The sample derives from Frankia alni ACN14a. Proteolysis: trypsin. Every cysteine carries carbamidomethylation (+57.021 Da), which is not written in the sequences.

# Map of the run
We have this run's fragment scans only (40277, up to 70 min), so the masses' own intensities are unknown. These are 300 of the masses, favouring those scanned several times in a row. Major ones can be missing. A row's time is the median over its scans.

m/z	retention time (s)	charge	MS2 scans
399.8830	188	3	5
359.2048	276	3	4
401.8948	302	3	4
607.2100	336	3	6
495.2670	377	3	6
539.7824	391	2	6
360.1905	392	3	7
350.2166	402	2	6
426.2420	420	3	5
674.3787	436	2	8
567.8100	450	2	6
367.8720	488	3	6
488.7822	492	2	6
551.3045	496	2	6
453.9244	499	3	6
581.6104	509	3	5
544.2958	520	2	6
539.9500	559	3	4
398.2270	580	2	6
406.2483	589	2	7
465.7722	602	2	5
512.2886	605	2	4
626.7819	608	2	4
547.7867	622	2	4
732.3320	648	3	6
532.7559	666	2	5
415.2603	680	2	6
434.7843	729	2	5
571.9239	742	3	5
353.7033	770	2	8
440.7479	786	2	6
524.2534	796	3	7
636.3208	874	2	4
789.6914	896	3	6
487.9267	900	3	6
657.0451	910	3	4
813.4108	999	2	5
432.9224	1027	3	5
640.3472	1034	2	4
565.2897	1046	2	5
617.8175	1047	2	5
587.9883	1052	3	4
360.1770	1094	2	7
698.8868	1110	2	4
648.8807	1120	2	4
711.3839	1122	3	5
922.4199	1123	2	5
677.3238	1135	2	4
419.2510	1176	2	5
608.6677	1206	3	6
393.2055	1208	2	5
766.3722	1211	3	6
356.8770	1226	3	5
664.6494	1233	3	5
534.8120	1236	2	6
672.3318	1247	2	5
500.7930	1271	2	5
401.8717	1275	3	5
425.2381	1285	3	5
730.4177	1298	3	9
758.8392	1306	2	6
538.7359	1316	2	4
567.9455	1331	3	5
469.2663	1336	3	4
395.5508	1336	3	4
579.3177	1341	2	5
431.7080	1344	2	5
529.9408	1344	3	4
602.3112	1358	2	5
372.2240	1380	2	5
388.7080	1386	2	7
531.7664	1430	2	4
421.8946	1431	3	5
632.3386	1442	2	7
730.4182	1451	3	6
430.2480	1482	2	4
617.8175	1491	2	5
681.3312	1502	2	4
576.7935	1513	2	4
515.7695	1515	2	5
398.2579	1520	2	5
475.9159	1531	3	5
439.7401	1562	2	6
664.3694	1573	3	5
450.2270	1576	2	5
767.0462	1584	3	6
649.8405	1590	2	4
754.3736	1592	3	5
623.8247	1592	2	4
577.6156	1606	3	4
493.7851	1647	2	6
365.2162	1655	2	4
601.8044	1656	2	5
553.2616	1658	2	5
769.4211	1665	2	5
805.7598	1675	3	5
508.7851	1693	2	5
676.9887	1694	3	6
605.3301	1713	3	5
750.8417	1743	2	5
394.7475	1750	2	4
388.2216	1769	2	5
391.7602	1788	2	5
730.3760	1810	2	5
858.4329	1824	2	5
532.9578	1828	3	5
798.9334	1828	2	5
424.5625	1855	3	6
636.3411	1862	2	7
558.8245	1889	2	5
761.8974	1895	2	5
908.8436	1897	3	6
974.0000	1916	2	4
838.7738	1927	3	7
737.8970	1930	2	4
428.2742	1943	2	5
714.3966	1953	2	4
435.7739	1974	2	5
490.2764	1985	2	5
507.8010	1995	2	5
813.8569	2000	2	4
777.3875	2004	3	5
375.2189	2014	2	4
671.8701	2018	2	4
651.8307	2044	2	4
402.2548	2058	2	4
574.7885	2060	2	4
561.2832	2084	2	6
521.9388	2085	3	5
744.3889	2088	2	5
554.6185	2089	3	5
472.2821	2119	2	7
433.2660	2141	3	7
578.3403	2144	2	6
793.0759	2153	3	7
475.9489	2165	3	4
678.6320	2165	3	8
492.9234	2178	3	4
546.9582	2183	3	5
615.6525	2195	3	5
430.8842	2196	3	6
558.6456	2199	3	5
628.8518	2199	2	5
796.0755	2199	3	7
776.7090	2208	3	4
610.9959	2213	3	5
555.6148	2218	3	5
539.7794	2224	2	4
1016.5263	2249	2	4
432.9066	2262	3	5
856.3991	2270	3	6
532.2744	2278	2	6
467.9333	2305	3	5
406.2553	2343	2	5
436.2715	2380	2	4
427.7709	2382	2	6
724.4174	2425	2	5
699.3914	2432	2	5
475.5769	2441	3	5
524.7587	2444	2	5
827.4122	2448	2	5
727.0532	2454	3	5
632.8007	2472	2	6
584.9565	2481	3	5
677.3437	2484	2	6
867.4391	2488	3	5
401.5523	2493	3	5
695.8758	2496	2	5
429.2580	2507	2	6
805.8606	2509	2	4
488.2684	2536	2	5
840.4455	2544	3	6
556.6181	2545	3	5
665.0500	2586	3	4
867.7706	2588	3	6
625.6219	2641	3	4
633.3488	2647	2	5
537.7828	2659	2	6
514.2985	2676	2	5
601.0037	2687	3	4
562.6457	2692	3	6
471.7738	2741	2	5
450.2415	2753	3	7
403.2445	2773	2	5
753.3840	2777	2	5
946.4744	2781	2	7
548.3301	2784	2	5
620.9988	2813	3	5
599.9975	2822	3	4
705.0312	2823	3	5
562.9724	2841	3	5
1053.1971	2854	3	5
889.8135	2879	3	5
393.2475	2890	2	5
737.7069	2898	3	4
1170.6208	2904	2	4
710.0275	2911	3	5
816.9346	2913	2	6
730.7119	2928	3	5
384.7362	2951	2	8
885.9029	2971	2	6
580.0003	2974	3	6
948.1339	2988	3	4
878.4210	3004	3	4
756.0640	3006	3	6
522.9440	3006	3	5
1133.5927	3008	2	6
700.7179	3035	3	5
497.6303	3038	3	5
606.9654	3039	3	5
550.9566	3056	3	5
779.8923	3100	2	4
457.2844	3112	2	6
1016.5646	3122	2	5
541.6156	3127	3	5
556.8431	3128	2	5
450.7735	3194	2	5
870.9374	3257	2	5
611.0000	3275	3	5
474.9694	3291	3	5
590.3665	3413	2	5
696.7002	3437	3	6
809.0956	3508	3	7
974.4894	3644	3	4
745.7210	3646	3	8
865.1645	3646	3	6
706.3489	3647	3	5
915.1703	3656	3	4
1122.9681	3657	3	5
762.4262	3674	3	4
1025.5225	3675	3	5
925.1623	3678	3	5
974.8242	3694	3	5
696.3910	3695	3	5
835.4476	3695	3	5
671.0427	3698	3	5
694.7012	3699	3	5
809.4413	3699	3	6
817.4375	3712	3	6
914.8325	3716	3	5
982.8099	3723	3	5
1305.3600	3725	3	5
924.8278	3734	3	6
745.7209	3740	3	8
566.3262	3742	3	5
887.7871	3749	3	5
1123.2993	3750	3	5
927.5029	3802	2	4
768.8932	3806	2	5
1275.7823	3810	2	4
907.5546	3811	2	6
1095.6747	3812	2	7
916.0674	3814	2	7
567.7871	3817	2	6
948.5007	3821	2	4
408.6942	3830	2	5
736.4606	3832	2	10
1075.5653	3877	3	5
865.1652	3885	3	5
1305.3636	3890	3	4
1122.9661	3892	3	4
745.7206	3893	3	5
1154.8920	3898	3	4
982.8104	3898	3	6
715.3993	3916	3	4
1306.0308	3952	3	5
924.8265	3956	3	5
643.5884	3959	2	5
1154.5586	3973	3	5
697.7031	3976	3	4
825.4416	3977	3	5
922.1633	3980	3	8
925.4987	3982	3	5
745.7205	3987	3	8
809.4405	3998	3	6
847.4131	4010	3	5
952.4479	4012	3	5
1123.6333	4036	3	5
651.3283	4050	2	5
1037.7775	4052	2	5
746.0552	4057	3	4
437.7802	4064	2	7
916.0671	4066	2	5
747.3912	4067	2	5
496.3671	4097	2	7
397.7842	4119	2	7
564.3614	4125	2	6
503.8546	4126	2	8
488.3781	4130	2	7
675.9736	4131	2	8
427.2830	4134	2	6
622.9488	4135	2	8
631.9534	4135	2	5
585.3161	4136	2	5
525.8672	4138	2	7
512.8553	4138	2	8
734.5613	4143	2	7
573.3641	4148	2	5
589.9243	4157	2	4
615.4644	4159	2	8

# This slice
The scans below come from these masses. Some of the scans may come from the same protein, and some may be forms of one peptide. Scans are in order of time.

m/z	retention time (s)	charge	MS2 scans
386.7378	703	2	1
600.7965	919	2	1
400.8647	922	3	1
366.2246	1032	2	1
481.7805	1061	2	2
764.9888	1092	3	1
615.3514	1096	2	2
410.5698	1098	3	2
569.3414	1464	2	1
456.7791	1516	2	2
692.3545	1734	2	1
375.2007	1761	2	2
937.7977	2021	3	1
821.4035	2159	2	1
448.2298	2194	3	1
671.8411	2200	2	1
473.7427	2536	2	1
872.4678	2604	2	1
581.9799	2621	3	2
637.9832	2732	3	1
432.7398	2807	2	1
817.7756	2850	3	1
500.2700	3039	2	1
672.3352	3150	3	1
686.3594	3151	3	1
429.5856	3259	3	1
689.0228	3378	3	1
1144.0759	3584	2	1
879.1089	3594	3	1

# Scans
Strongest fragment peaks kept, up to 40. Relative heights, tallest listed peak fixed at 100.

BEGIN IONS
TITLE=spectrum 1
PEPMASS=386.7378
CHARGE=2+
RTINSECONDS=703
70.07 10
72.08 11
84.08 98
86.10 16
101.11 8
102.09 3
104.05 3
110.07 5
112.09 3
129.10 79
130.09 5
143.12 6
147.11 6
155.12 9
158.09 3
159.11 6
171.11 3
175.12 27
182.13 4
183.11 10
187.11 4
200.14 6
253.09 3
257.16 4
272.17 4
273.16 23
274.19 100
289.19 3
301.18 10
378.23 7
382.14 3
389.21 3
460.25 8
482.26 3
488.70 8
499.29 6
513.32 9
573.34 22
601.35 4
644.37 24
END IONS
Candidates:
1. KALADVR (99%)
Source protein: Endopeptidase IV (Protease IV, signal peptide peptidase) (sppA, Q0RCG7)
Labelled peaks:
175.12: y1
274.19: y2
389.21: y3
460.25: y4
573.34: y5
644.37: y6
200.14: b2
499.29: b5
158.09: y1-NH3
257.16: y2-NH3
182.13: b2-H2O
183.11: b2-NH3
482.26: b5-NH3
101.11: a1
378.23: precursor-NH3++
72.08: imm V
84.08: imm K-NH3
86.10: imm L/I
112.09: imm R-NH3

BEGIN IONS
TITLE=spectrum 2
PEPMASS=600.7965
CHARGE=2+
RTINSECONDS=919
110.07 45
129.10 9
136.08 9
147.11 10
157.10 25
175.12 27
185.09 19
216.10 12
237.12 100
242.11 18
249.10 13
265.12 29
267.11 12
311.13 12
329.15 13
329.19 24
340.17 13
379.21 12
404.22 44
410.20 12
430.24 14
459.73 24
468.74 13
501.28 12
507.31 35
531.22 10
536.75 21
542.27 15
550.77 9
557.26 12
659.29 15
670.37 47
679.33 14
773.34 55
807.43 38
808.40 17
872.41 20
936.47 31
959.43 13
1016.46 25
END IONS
Candidates:
1. TYEHYGFRK (99%)
Source protein: Glucose-1-phosphate cytidylyltransferase (CDP-glucose pyrophosphorylase) (FRAAL6241, Q0RCG1)
Labelled peaks:
147.11: y1
507.31: y4
670.37: y5
807.43: y6
404.22: y6++
936.47: y7
468.74: y7++
265.12: b2
531.22: b4
129.10: y1-H2O
459.73: y7-H2O++
237.12: a2
249.10: int(EH-H2O)
267.11: int(EH)
110.07: imm H
136.08: imm Y
Probable second peptide in the scan: SPGSVGGCATPGR, charge 2, m/z 601.78; its peaks: y1 175.12, b2 185.09, b3 242.11, b4 329.15, y3 329.19, y4 430.24, y5 501.28

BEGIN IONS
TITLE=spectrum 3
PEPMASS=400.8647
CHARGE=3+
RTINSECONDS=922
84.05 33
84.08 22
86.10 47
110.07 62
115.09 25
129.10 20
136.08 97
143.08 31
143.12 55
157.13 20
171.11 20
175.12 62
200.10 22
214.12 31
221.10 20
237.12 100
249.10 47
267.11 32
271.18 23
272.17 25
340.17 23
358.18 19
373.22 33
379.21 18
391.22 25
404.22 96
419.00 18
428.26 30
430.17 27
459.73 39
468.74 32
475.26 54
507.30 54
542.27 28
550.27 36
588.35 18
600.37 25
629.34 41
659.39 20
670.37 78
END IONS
Same neutral mass as scan 2, at another charge and at about the same time. Shared peaks include scan 2's y4, y5, y6++ and y7++.
Candidates:
1. TYEHYGFRK (99%)
Source protein: Glucose-1-phosphate cytidylyltransferase (CDP-glucose pyrophosphorylase) (FRAAL6241, Q0RCG1)
Labelled peaks:
507.30: y4
670.37: y5
404.22: y6++
468.74: y7++
550.27: y8++
129.10: y1-H2O
459.73: y7-H2O++
237.12: a2
430.17: int(YEH)
84.05: imm E-H2O
84.08: imm K-NH3
110.07: imm H
136.08: imm Y
Probable second peptide in the scan: AAALAAASR, charge 2, m/z 401.23; its peaks: b2 143.08, y1 175.12, b3 214.12, y5 475.26, y6 588.35, y7 659.39

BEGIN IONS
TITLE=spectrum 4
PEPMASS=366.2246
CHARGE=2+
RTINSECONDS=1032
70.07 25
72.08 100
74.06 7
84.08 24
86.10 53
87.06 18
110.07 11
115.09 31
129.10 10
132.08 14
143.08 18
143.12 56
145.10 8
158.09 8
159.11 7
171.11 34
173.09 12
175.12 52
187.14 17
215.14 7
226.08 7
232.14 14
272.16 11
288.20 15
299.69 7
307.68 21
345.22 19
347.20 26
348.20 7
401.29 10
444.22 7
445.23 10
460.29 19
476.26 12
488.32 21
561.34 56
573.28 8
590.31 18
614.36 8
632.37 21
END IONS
Candidates:
1. VATLTAR (90%)
2. VATITAR (10%)
Source protein: Endopeptidase IV (Protease IV, signal peptide peptidase) (sppA, Q0RCG7)
Labelled peaks, assuming the first:
175.12: y1
347.20: y3
460.29: y4
561.34: y5
632.37: y6
171.11: b2
158.09: y1-NH3
614.36: y6-H2O
307.68: y6-H2O++
143.12: a2
145.10: int(AT-CO)
173.09: int(AT)
187.14: int(TL-CO)
215.14: int(TL)
72.08: imm V
74.06: imm T
86.10: imm L/I

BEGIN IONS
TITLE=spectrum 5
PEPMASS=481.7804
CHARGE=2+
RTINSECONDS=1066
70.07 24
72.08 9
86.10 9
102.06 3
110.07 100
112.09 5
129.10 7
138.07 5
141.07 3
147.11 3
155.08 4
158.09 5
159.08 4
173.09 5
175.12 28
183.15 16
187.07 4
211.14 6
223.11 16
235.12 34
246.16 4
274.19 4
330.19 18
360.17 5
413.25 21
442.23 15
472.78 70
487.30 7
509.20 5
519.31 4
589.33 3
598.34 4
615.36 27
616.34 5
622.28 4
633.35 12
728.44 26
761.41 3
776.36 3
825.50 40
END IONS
Candidates:
1. HPLQQLAR (99%)
Source protein: Glucose-1-phosphate cytidylyltransferase (CDP-glucose pyrophosphorylase) (FRAAL6241, Q0RCG1)
Labelled peaks:
175.12: y1
246.16: y2
487.30: y4
615.36: y5
728.44: y6
825.50: y7
413.25: y7++
235.12: b2
158.09: y1-NH3
598.34: y5-NH3
330.19: b3-H2O
472.78: precursor-H2O++
183.15: int(PL-CO)
211.14: int(PL)
70.07: imm P
86.10: imm L/I
110.07: imm H
112.09: imm R-NH3

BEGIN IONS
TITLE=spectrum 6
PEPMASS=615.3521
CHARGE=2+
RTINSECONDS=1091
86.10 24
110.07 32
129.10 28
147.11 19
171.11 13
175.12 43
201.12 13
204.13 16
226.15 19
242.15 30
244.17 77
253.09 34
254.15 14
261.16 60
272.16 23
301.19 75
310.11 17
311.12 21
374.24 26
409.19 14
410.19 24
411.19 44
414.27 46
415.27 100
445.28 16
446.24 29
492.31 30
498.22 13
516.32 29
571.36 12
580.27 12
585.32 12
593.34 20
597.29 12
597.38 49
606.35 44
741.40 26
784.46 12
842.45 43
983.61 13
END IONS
Candidates:
1. LGTVTGVRPSSR (90%)
Source protein: Glucose-1-phosphate cytidylyltransferase (CDP-glucose pyrophosphorylase) (FRAAL6241, Q0RCG1)
Labelled peaks:
175.12: y1
446.24: y4
171.11: b2
272.16: b3
784.46: b8
585.32: y5-NH3
741.40: y7-NH3
842.45: y8-NH3
254.15: b3-H2O
244.17: a3
606.35: precursor-H2O++
86.10: imm L/I

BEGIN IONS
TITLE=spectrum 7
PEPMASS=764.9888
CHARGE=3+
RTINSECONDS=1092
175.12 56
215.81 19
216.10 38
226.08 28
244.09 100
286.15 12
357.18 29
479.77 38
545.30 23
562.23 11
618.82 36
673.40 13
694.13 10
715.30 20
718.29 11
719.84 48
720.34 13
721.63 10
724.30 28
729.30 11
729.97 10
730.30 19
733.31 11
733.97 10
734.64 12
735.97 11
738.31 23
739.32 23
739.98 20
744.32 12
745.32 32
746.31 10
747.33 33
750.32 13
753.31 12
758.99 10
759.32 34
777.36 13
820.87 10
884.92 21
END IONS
Candidates: no confident match

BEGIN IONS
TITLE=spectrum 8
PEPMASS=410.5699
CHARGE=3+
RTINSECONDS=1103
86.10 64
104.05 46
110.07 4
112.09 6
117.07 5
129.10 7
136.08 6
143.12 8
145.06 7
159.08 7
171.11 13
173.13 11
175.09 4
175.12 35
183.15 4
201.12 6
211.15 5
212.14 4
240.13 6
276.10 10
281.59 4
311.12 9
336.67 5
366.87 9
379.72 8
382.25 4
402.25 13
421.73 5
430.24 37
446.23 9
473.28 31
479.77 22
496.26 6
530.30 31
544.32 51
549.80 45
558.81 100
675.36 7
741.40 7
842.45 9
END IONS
The same neutral mass as scan 6, in a different charge state and at about the same time. Shared peaks include scan 6's b2, y1 and y4.
Candidates:
1. LGTVTGVRPSSR (99%)
Source protein: Glucose-1-phosphate cytidylyltransferase (CDP-glucose pyrophosphorylase) (FRAAL6241, Q0RCG1)
Labelled peaks:
175.12: y1
446.23: y4
379.72: y7++
430.24: y8++
479.77: y9++
530.30: y10++
558.81: y11++
171.11: b2
741.40: y7-NH3
842.45: y8-NH3
421.73: y8-NH3++
549.80: y11-H2O++
143.12: a2
159.08: int(GT)
173.13: int(TV-CO)
201.12: int(TV)
86.10: imm L/I
112.09: imm R-NH3

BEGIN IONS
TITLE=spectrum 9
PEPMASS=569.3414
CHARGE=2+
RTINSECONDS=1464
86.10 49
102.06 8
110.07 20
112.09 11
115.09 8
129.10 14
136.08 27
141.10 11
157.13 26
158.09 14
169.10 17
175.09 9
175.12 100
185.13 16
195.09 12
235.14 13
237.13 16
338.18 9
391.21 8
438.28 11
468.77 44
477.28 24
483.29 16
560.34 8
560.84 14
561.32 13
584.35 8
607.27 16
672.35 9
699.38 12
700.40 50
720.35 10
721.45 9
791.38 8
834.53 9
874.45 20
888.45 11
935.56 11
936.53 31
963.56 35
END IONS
Candidates:
1. LAPRPSVLER (90%)
Source protein: Endopeptidase IV (Protease IV, signal peptide peptidase) (sppA, Q0RCG7)
Labelled peaks:
175.12: y1
700.40: y6
477.28: y8++
185.13: b2
438.28: b4
834.53: b8
963.56: b9
158.09: y1-NH3
936.53: y8-NH3
468.77: y8-NH3++
157.13: a2
560.34: precursor-H2O++
141.10: int(AP-CO)
169.10: int(AP)
86.10: imm L/I
102.06: imm E
112.09: imm R-NH3

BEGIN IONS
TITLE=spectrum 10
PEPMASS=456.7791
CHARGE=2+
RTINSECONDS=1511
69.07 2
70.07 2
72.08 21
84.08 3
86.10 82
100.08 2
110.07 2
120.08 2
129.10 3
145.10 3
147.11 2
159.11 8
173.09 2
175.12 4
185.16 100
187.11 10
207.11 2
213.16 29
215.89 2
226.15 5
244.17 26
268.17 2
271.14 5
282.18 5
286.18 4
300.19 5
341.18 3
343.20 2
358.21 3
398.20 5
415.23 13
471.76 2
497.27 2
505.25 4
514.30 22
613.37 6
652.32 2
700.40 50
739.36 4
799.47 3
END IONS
Candidates: no reliable match

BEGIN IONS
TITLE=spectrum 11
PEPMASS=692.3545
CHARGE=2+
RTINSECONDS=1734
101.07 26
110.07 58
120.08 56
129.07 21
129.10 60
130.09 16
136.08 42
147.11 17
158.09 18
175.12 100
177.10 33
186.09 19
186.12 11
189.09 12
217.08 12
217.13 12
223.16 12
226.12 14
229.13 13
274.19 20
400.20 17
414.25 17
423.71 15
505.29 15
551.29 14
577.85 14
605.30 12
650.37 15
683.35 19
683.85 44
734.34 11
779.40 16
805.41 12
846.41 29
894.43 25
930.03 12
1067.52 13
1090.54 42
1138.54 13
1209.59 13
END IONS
Candidates:
1. LGYRDEVYAAAR (99%)
Source protein: Endopeptidase IV (Protease IV, signal peptide peptidase) (sppA, Q0RCG7)
Labelled peaks:
175.12: y1
551.29: y5
650.37: y6
779.40: y7
894.43: y8
605.30: b5
734.34: b6
1067.52: b9
1138.54: b10
1209.59: b11
158.09: y1-NH3
229.13: y2-NH3
683.35: precursor-H2O++
683.85: precursor-NH3++
136.08: imm Y

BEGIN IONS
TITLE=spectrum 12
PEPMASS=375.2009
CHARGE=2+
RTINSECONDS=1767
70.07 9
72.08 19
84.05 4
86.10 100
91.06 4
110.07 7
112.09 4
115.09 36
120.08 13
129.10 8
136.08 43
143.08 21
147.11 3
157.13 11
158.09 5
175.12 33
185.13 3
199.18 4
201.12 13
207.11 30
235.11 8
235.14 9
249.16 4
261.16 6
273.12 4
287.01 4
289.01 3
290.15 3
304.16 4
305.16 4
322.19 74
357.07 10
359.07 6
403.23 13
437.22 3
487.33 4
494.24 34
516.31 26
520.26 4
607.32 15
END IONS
Candidates:
1. AAIGDFR (99%)
Source protein: Endopeptidase IV (Protease IV, signal peptide peptidase) (sppA, Q0RCG7)
Labelled peaks:
175.12: y1
322.19: y2
437.22: y3
494.24: y4
607.32: y5
304.16: y5++
143.08: b2
158.09: y1-NH3
305.16: y2-NH3
115.09: a2
157.13: int(AI-CO)
185.13: int(AI)
86.10: imm L/I
112.09: imm R-NH3
120.08: imm F

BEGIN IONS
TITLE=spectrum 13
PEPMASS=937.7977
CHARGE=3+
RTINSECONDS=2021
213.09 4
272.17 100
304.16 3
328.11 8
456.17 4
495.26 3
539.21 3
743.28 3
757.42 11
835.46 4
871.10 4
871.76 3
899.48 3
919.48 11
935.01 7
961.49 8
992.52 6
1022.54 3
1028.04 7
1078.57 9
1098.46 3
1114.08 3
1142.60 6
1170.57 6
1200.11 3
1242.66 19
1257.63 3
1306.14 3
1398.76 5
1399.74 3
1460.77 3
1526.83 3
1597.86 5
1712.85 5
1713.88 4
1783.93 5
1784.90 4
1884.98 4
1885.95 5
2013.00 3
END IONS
Candidates:
1. AGAPDDGATADAQGVPLAPSVTAPHRDPR with an M+1 precursor (90%)
Source protein: Endopeptidase IV (Protease IV, signal peptide peptidase) (sppA, Q0RCG7)
Labelled peaks:
272.17: y2
757.42: y14++
835.46: y16++
899.48: y17++
935.01: y18++
992.52: y19++
1028.04: y20++
1078.57: y21++
1114.08: y22++
1142.60: y23++
1200.11: y24++
1257.63: y25++
1306.14: y26++
871.10: y26+++
1398.76: y13-H2O
1399.74: y13-NH3
213.09: int(PD)
328.11: int(PDD)
456.17: int(PDDGA)

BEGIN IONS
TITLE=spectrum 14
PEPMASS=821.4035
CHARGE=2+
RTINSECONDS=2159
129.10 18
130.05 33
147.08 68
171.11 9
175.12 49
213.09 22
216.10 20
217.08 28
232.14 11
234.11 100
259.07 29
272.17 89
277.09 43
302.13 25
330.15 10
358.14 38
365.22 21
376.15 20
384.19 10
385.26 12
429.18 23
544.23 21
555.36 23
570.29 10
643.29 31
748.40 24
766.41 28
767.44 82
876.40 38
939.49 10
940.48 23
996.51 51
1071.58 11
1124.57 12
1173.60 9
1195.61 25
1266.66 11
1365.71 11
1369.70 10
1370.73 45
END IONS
Candidates:
1. EM[Oxidation]VAAQGGDPDAVLPR (90%)
Source protein: Thymidine phosphorylase (deoA, Q0RRG3)
Labelled peaks:
175.12: y1
272.17: y2
385.26: y3
555.36: y5
767.44: y7
939.49: y9
996.51: y10
1124.57: y11
1195.61: y12
1365.71: y14
277.09: b2
376.15: b3
213.09: b2-CH4SO
259.07: b2-H2O
358.14: b3-H2O
429.18: b4-H2O
171.11: int(VA)

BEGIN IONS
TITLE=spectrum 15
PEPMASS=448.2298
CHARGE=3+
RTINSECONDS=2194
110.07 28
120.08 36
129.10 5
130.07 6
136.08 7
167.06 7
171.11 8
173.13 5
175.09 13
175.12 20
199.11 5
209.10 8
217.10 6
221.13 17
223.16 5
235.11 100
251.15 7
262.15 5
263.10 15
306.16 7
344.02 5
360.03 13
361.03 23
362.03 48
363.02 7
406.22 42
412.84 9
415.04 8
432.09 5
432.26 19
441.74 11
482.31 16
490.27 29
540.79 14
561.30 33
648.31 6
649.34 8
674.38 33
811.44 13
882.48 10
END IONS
Candidates:
1. DFTPAHLEAVSR (99%)
Source protein: Endopeptidase IV (Protease IV, signal peptide peptidase) (sppA, Q0RCG7)
Labelled peaks:
175.12: y1
262.15: y2
432.26: y4
561.30: y5
674.38: y6
811.44: y7
406.22: y7++
882.48: y8
441.74: y8++
490.27: y9++
540.79: y10++
263.10: b2
235.11: a2
171.11: int(AV)
199.11: int(TP)
209.10: int(AH)
223.16: int(HL-CO)
251.15: int(HL)
306.16: int(PAH)
110.07: imm H
120.08: imm F

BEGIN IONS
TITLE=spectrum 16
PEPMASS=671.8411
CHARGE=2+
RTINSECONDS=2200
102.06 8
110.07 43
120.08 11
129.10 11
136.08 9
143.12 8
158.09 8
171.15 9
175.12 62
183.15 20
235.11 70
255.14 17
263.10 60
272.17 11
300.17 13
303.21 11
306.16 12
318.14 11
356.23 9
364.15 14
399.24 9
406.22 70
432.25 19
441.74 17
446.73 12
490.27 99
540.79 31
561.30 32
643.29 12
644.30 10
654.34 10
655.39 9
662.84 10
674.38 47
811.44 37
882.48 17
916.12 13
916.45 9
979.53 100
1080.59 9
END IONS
Same neutral mass as scan 15, at another charge and at about the same time. Recurring here: that scan's y5, y6, y7, y7++, y8, y8++, y9++ and y10++.
Candidates:
1. DFTPAHLEAVSR (99%)
Source protein: Endopeptidase IV (Protease IV, signal peptide peptidase) (sppA, Q0RCG7)
Labelled peaks:
175.12: y1
432.25: y4
561.30: y5
674.38: y6
811.44: y7
406.22: y7++
882.48: y8
441.74: y8++
979.53: y9
490.27: y9++
1080.59: y10
540.79: y10++
263.10: b2
364.15: b3
158.09: y1-NH3
235.11: a2
662.84: precursor-H2O++
306.16: int(PAH)
102.06: imm E
110.07: imm H
120.08: imm F

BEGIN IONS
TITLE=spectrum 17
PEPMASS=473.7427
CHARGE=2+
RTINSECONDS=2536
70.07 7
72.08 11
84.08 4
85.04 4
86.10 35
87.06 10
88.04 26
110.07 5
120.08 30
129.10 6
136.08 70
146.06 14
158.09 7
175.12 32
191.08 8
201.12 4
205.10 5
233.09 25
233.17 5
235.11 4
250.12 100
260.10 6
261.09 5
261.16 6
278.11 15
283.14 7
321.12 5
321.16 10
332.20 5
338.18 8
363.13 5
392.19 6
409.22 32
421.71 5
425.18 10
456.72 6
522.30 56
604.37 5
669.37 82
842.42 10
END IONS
Candidates:
1. NYFLAYR (99%)
Source protein: Glucose-1-phosphate cytidylyltransferase (CDP-glucose pyrophosphorylase) (FRAAL6241, Q0RCG1)
Labelled peaks:
175.12: y1
338.18: y2
409.22: y3
522.30: y4
669.37: y5
278.11: b2
425.18: b3
158.09: y1-NH3
321.16: y2-NH3
392.19: y3-NH3
260.10: b2-H2O
261.09: b2-NH3
87.06: a1
250.12: a2
233.17: int(FL-CO)
235.11: int(AY)
261.16: int(FL)
332.20: int(FLA)
86.10: imm L/I
120.08: imm F
136.08: imm Y

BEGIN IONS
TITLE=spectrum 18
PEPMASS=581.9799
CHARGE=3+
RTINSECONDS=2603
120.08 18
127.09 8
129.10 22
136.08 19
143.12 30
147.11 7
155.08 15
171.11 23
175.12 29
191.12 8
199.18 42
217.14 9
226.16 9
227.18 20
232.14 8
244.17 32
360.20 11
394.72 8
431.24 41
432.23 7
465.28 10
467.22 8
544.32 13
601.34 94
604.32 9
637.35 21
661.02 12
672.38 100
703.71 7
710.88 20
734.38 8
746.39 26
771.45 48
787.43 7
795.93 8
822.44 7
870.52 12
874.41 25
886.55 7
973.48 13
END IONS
Candidates:
1. IIESSSEQVVAGIAQGR (99%)
Source protein: Endopeptidase IV (Protease IV, signal peptide peptidase) (sppA, Q0RCG7)
Labelled peaks:
175.12: y1
232.14: y2
360.20: y3
431.24: y4
544.32: y5
601.34: y6
672.38: y7
771.45: y8
870.52: y9
227.18: b2
874.41: b8
973.48: b9
199.18: a2
143.12: int(VA-CO)
171.11: int(VA)

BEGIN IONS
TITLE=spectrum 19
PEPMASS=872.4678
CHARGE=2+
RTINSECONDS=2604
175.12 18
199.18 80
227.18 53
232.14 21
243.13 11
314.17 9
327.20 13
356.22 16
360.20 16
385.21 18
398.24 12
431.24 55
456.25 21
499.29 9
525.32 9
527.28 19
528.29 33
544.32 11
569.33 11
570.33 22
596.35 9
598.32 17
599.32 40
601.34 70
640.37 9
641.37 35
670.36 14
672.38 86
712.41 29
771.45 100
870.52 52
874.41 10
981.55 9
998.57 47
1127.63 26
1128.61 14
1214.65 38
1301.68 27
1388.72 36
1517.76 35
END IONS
Same neutral mass as scan 18, in a different charge state and at about the same time. The peaks in common include that scan's y2, y3, y4, y5, y6, y7, y8 and y9.
Candidates:
1. IIESSSEQVVAGIAQGR (99%)
Source protein: Endopeptidase IV (Protease IV, signal peptide peptidase) (sppA, Q0RCG7)
Labelled peaks:
175.12: y1
232.14: y2
360.20: y3
431.24: y4
544.32: y5
601.34: y6
672.38: y7
771.45: y8
870.52: y9
998.57: y10
1127.63: y11
1214.65: y12
1301.68: y13
1388.72: y14
1517.76: y15
227.18: b2
356.22: b3
874.41: b8
981.55: y10-NH3
599.32: y12-NH3++
199.18: a2
243.13: int(IE)
327.20: int(QVV)
398.24: int(QVVA)
456.25: int(EQVV)

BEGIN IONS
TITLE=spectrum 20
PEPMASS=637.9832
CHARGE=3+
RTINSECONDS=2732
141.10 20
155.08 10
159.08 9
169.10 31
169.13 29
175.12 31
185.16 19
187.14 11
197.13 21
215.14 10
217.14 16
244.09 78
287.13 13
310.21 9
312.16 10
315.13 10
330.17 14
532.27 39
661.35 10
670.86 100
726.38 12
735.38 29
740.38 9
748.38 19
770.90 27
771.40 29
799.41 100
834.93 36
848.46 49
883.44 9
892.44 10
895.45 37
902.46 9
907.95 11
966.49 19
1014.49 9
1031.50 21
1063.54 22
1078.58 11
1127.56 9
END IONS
Candidates:
1. AGDAGAEPVLMYATAYRR (90%)
Source protein: Endopeptidase IV (Protease IV, signal peptide peptidase) (sppA, Q0RCG7)
Labelled peaks:
175.12: y1
1031.50: y8
670.86: y11++
735.38: y12++
770.90: y13++
799.41: y14++
834.93: y15++
892.44: y16++
244.09: b3
315.13: b4
883.44: y7-NH3
1014.49: y8-NH3
1127.56: y9-NH3
726.38: y12-H2O++
287.13: a4
169.13: int(PV-CO)
197.13: int(PV)
310.21: int(PVL)
771.40: y13++ M+1

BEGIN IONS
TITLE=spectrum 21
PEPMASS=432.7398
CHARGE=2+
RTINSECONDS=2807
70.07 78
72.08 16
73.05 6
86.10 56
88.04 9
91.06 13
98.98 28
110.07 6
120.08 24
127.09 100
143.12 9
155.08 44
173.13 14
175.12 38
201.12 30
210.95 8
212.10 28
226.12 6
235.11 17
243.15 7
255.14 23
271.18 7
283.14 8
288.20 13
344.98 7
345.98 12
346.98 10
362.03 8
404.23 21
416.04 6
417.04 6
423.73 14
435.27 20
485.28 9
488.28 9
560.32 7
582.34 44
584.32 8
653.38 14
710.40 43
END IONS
Candidates:
1. GPGAFFLR (99%)
Source protein: Endopeptidase IV (Protease IV, signal peptide peptidase) (sppA, Q0RCG7)
Labelled peaks:
175.12: y1
288.20: y2
435.27: y3
582.34: y4
653.38: y5
710.40: y6
404.23: y7++
155.08: b2
212.10: b3
283.14: b4
271.18: y2-NH3
127.09: a2
255.14: a4
423.73: precursor-H2O++
226.12: int(PGA)
70.07: imm P
86.10: imm L/I
120.08: imm F

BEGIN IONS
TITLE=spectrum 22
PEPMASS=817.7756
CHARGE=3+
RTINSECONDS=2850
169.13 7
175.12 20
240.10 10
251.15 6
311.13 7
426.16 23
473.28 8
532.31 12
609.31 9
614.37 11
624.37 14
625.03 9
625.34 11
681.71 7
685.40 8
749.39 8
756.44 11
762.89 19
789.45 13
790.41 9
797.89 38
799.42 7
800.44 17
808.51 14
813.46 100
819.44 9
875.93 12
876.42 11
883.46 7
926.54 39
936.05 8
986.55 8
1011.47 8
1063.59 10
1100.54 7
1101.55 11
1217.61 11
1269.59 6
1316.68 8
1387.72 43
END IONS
Candidates:
1. YATEDPRVSVVVAHIGAAGTPLAR with an M+1 precursor (90%)
Source protein: Endopeptidase IV (Protease IV, signal peptide peptidase) (sppA, Q0RCG7)
Labelled peaks:
175.12: y1
614.37: y6
685.40: y7
756.44: y8
813.46: y9
926.54: y10
1063.59: y11
532.31: y11++
936.05: y19++
1217.61: b11
609.31: b11++
1316.68: b12
1387.72: b13
762.89: b14++
819.44: b15++
883.46: b17++
1100.54: b10-H2O
251.15: int(HI)
1101.55: b10-H2O M+1

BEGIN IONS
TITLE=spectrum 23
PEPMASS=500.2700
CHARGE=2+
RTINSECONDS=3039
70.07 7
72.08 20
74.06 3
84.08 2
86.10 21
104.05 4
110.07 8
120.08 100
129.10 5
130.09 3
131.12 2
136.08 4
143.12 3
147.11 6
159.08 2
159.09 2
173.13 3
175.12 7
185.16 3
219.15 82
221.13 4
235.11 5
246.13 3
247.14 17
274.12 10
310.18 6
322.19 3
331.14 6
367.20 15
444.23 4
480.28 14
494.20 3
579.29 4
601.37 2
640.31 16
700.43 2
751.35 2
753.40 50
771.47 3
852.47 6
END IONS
Candidates:
1. FVLCLGYK (99%)
Source protein: Glucose-1-phosphate cytidylyltransferase (CDP-glucose pyrophosphorylase) (FRAAL6241, Q0RCG1)
Labelled peaks:
147.11: y1
310.18: y2
367.20: y3
480.28: y4
640.31: y5
753.40: y6
852.47: y7
247.14: b2
129.10: y1-H2O
130.09: y1-NH3
219.15: a2
246.13: int(LC-CO)
274.12: int(LC)
331.14: int(CLG)
444.23: int(LCLG)
72.08: imm V
84.08: imm K-NH3
86.10: imm L/I
120.08: imm F
136.08: imm Y

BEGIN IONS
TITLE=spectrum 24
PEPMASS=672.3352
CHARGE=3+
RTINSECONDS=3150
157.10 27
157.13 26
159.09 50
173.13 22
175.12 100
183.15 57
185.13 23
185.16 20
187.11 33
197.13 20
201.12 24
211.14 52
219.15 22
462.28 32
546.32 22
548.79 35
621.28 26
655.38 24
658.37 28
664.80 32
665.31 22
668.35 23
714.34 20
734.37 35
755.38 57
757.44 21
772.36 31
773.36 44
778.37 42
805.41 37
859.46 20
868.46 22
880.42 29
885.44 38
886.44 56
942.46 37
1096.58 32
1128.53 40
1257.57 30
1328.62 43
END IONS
Candidates:
1. VGVGFGAVAEGEHALMMSPR (99%)
Source protein: Endopeptidase IV (Protease IV, signal peptide peptidase) (sppA, Q0RCG7)
Labelled peaks:
175.12: y1
621.28: y5
734.37: y6
805.41: y7
942.46: y8
1128.53: y10
1257.57: y11
1328.62: y12
664.80: y12++
714.34: y13++
778.37: y15++
880.42: y17++
157.10: b2

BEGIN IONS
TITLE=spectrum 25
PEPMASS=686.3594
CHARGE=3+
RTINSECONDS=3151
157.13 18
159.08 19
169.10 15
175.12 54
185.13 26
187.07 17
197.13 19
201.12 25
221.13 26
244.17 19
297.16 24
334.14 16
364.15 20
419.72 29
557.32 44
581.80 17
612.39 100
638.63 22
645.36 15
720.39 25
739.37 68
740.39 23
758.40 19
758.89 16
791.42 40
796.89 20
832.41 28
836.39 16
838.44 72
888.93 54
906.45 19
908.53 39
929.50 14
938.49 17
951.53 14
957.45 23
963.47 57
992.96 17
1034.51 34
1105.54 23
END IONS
Candidates:
1. AVRDPAEVLAAGDAYPVWR with an M+1 precursor (99%)
Source protein: Thymidine phosphorylase (deoA, Q0RRG3)
Labelled peaks:
175.12: y1
557.32: y4
720.39: y5
791.42: y6
906.45: y7
963.47: y8
1034.51: y9
1105.54: y10
739.37: b7
838.44: b8
419.72: b8++
951.53: b9
297.16: b6-NH3++
157.13: int(LA-CO)
159.08: int(DA-CO)
169.10: int(PA)
185.13: int(LA)
187.07: int(DA)
197.13: int(PV)

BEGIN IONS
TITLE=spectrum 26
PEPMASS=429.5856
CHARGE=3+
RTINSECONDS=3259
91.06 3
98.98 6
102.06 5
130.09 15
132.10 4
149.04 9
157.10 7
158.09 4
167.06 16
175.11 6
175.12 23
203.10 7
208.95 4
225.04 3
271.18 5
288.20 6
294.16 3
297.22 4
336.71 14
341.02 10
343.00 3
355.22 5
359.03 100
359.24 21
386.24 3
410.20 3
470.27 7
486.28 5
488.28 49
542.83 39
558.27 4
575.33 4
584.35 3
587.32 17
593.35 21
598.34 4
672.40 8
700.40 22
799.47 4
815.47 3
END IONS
Candidates:
1. TTLRDLVEALR (99%)
Source protein: Endopeptidase IV (Protease IV, signal peptide peptidase) (sppA, Q0RCG7)
Labelled peaks:
175.12: y1
288.20: y2
359.24: y3
488.28: y4
815.47: y7
542.83: y9++
593.35: y10++
203.10: b2
587.32: b5
294.16: b5++
700.40: b6
799.47: b7
158.09: y1-NH3
271.18: y2-NH3
584.35: y10-H2O++
175.11: a2
672.40: a6
102.06: imm E

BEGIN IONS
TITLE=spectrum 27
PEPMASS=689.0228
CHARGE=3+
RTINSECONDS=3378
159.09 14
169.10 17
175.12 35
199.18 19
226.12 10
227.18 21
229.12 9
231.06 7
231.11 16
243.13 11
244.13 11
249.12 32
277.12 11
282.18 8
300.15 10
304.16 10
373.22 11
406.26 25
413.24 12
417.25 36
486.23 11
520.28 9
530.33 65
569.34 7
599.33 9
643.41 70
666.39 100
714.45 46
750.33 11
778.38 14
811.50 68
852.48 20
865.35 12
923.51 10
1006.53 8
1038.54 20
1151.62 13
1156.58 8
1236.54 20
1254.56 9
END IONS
Candidates:
1. EFIDKYLDDDPALLLER (99%)
Source protein: Glucose-1-phosphate cytidylyltransferase (CDP-glucose pyrophosphorylase) (FRAAL6241, Q0RCG1)
Labelled peaks:
175.12: y1
304.16: y2
417.25: y3
530.33: y4
643.41: y5
714.45: y6
811.50: y7
406.26: y7++
1156.58: y10
277.12: b2
1254.56: b10
778.38: b6-H2O
1236.54: b10-H2O
249.12: a2
169.10: int(PA)
199.18: int(LL-CO)
227.18: int(LL)
229.12: int(ID)
231.06: int(DD)
243.13: int(LE)
244.13: int(DK)
282.18: int(PAL)
520.28: int(IDKY)

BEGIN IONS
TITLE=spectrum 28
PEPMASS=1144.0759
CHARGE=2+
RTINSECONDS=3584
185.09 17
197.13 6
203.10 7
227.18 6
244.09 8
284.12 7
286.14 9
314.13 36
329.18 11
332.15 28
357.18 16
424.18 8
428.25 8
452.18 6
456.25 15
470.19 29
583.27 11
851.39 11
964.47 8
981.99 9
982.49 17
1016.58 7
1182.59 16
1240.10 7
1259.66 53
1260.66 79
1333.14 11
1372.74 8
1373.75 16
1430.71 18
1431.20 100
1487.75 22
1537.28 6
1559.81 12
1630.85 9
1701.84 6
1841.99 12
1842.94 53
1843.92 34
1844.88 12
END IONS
Candidates:
1. TTEIPDAADIPVVILCGGMGTR with an M+1 precursor (90%)
Source protein: Glucose-1-phosphate cytidylyltransferase (CDP-glucose pyrophosphorylase) (FRAAL6241, Q0RCG1)
Labelled peaks:
851.39: y8
964.47: y9
1259.66: y12
1372.74: y13
203.10: b2
332.15: b3
185.09: b2-H2O
314.13: b3-H2O
284.12: int(PDA)
470.19: int(PDAAD)
583.27: int(PDAADI)
1260.66: y12 M+1
1373.75: y13 M+1

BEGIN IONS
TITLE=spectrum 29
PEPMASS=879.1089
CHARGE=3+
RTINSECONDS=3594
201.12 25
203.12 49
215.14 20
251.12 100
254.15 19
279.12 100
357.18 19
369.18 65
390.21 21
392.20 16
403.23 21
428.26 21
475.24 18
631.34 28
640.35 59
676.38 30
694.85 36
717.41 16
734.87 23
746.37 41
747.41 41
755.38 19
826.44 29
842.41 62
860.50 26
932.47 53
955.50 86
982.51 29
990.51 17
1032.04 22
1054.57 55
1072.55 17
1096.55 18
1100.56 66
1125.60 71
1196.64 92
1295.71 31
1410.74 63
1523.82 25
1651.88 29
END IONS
Candidates:
1. FMLTYGDGVGAIDVAAVLSDHLASGR (99%)
Source protein: Glucose-1-phosphate cytidylyltransferase (CDP-glucose pyrophosphorylase) (FRAAL6241, Q0RCG1)
Labelled peaks:
390.21: y4
640.35: y6
755.38: y7
842.41: y8
955.50: y9
1054.57: y10
1125.60: y11
1196.64: y12
1295.71: y13
1410.74: y14
1523.82: y15
1651.88: y17
826.44: y17++
990.51: y21++
279.12: b2
392.20: b3
475.24: b4-H2O
251.12: a2
201.12: int(LS)
215.14: int(LT)
357.18: int(GAID)

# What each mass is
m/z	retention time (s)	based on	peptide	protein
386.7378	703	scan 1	KALADVR	sppA
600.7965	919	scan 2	TYEHYGFRK	Glucose-1-phosphate cytidylyltransferase (CDP-glucose pyrophosphorylase) (Q0RCG1)
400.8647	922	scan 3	TYEHYGFRK	Glucose-1-phosphate cytidylyltransferase (CDP-glucose pyrophosphorylase) (Q0RCG1)
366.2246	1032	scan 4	VATLTAR	sppA
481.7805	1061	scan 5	HPLQQLAR	Glucose-1-phosphate cytidylyltransferase (CDP-glucose pyrophosphorylase) (Q0RCG1)
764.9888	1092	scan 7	no label	-
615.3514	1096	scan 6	LGTVTGVRPSSR	Glucose-1-phosphate cytidylyltransferase (CDP-glucose pyrophosphorylase) (Q0RCG1)
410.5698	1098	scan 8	LGTVTGVRPSSR	Glucose-1-phosphate cytidylyltransferase (CDP-glucose pyrophosphorylase) (Q0RCG1)
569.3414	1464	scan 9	LAPRPSVLER	sppA
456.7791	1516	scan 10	no label	-
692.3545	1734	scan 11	LGYRDEVYAAAR	sppA
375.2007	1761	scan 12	AAIGDFR	sppA
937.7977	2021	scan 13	AGAPDDGATADAQGVPLAPSVTAPHRDPR with an M+1 precursor	sppA
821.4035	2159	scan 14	EM[Oxidation]VAAQGGDPDAVLPR	deoA
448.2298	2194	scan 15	DFTPAHLEAVSR	sppA
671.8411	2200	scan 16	DFTPAHLEAVSR	sppA
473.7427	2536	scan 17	NYFLAYR	Glucose-1-phosphate cytidylyltransferase (CDP-glucose pyrophosphorylase) (Q0RCG1)
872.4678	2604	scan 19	IIESSSEQVVAGIAQGR	sppA
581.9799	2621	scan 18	IIESSSEQVVAGIAQGR	sppA
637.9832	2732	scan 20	AGDAGAEPVLMYATAYRR	sppA
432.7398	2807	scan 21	GPGAFFLR	sppA
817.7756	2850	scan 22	YATEDPRVSVVVAHIGAAGTPLAR with an M+1 precursor	sppA
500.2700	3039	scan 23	FVLCLGYK	Glucose-1-phosphate cytidylyltransferase (CDP-glucose pyrophosphorylase) (Q0RCG1)
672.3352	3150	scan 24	VGVGFGAVAEGEHALMMSPR	sppA
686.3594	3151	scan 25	AVRDPAEVLAAGDAYPVWR with an M+1 precursor	deoA
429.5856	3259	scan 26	TTLRDLVEALR	sppA
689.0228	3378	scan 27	EFIDKYLDDDPALLLER	Glucose-1-phosphate cytidylyltransferase (CDP-glucose pyrophosphorylase) (Q0RCG1)
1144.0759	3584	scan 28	TTEIPDAADIPVVILCGGMGTR with an M+1 precursor	Glucose-1-phosphate cytidylyltransferase (CDP-glucose pyrophosphorylase) (Q0RCG1)
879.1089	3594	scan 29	FMLTYGDGVGAIDVAAVLSDHLASGR	Glucose-1-phosphate cytidylyltransferase (CDP-glucose pyrophosphorylase) (Q0RCG1)

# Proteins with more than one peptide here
- Scans 1, 4, 9, 11, 12, 13, 15, 16, 18, 19, 20, 21, 22, 24 and 26: 13 peptides of Endopeptidase IV (Protease IV, signal peptide peptidase) (sppA, Q0RCG7). These scans cover residues 7-13, 51-85, 91-97, 179-207, 237-248, 323-340, 353-367, 389-417, 546-565 and 651-660 of its 772 residues.
- Scans 2, 3, 5, 6, 8, 17, 23, 27, 28 and 29: 8 peptides of Glucose-1-phosphate cytidylyltransferase (CDP-glucose pyrophosphorylase) (FRAAL6241, Q0RCG1). These scans cover residues 8-29, 56-72, 78-84, 140-177 and 211-235 of its 276 residues.
- Scans 14 and 25: 2 peptides of Thymidine phosphorylase (deoA, Q0RRG3). These scans cover residues 309-343 of its 447 residues.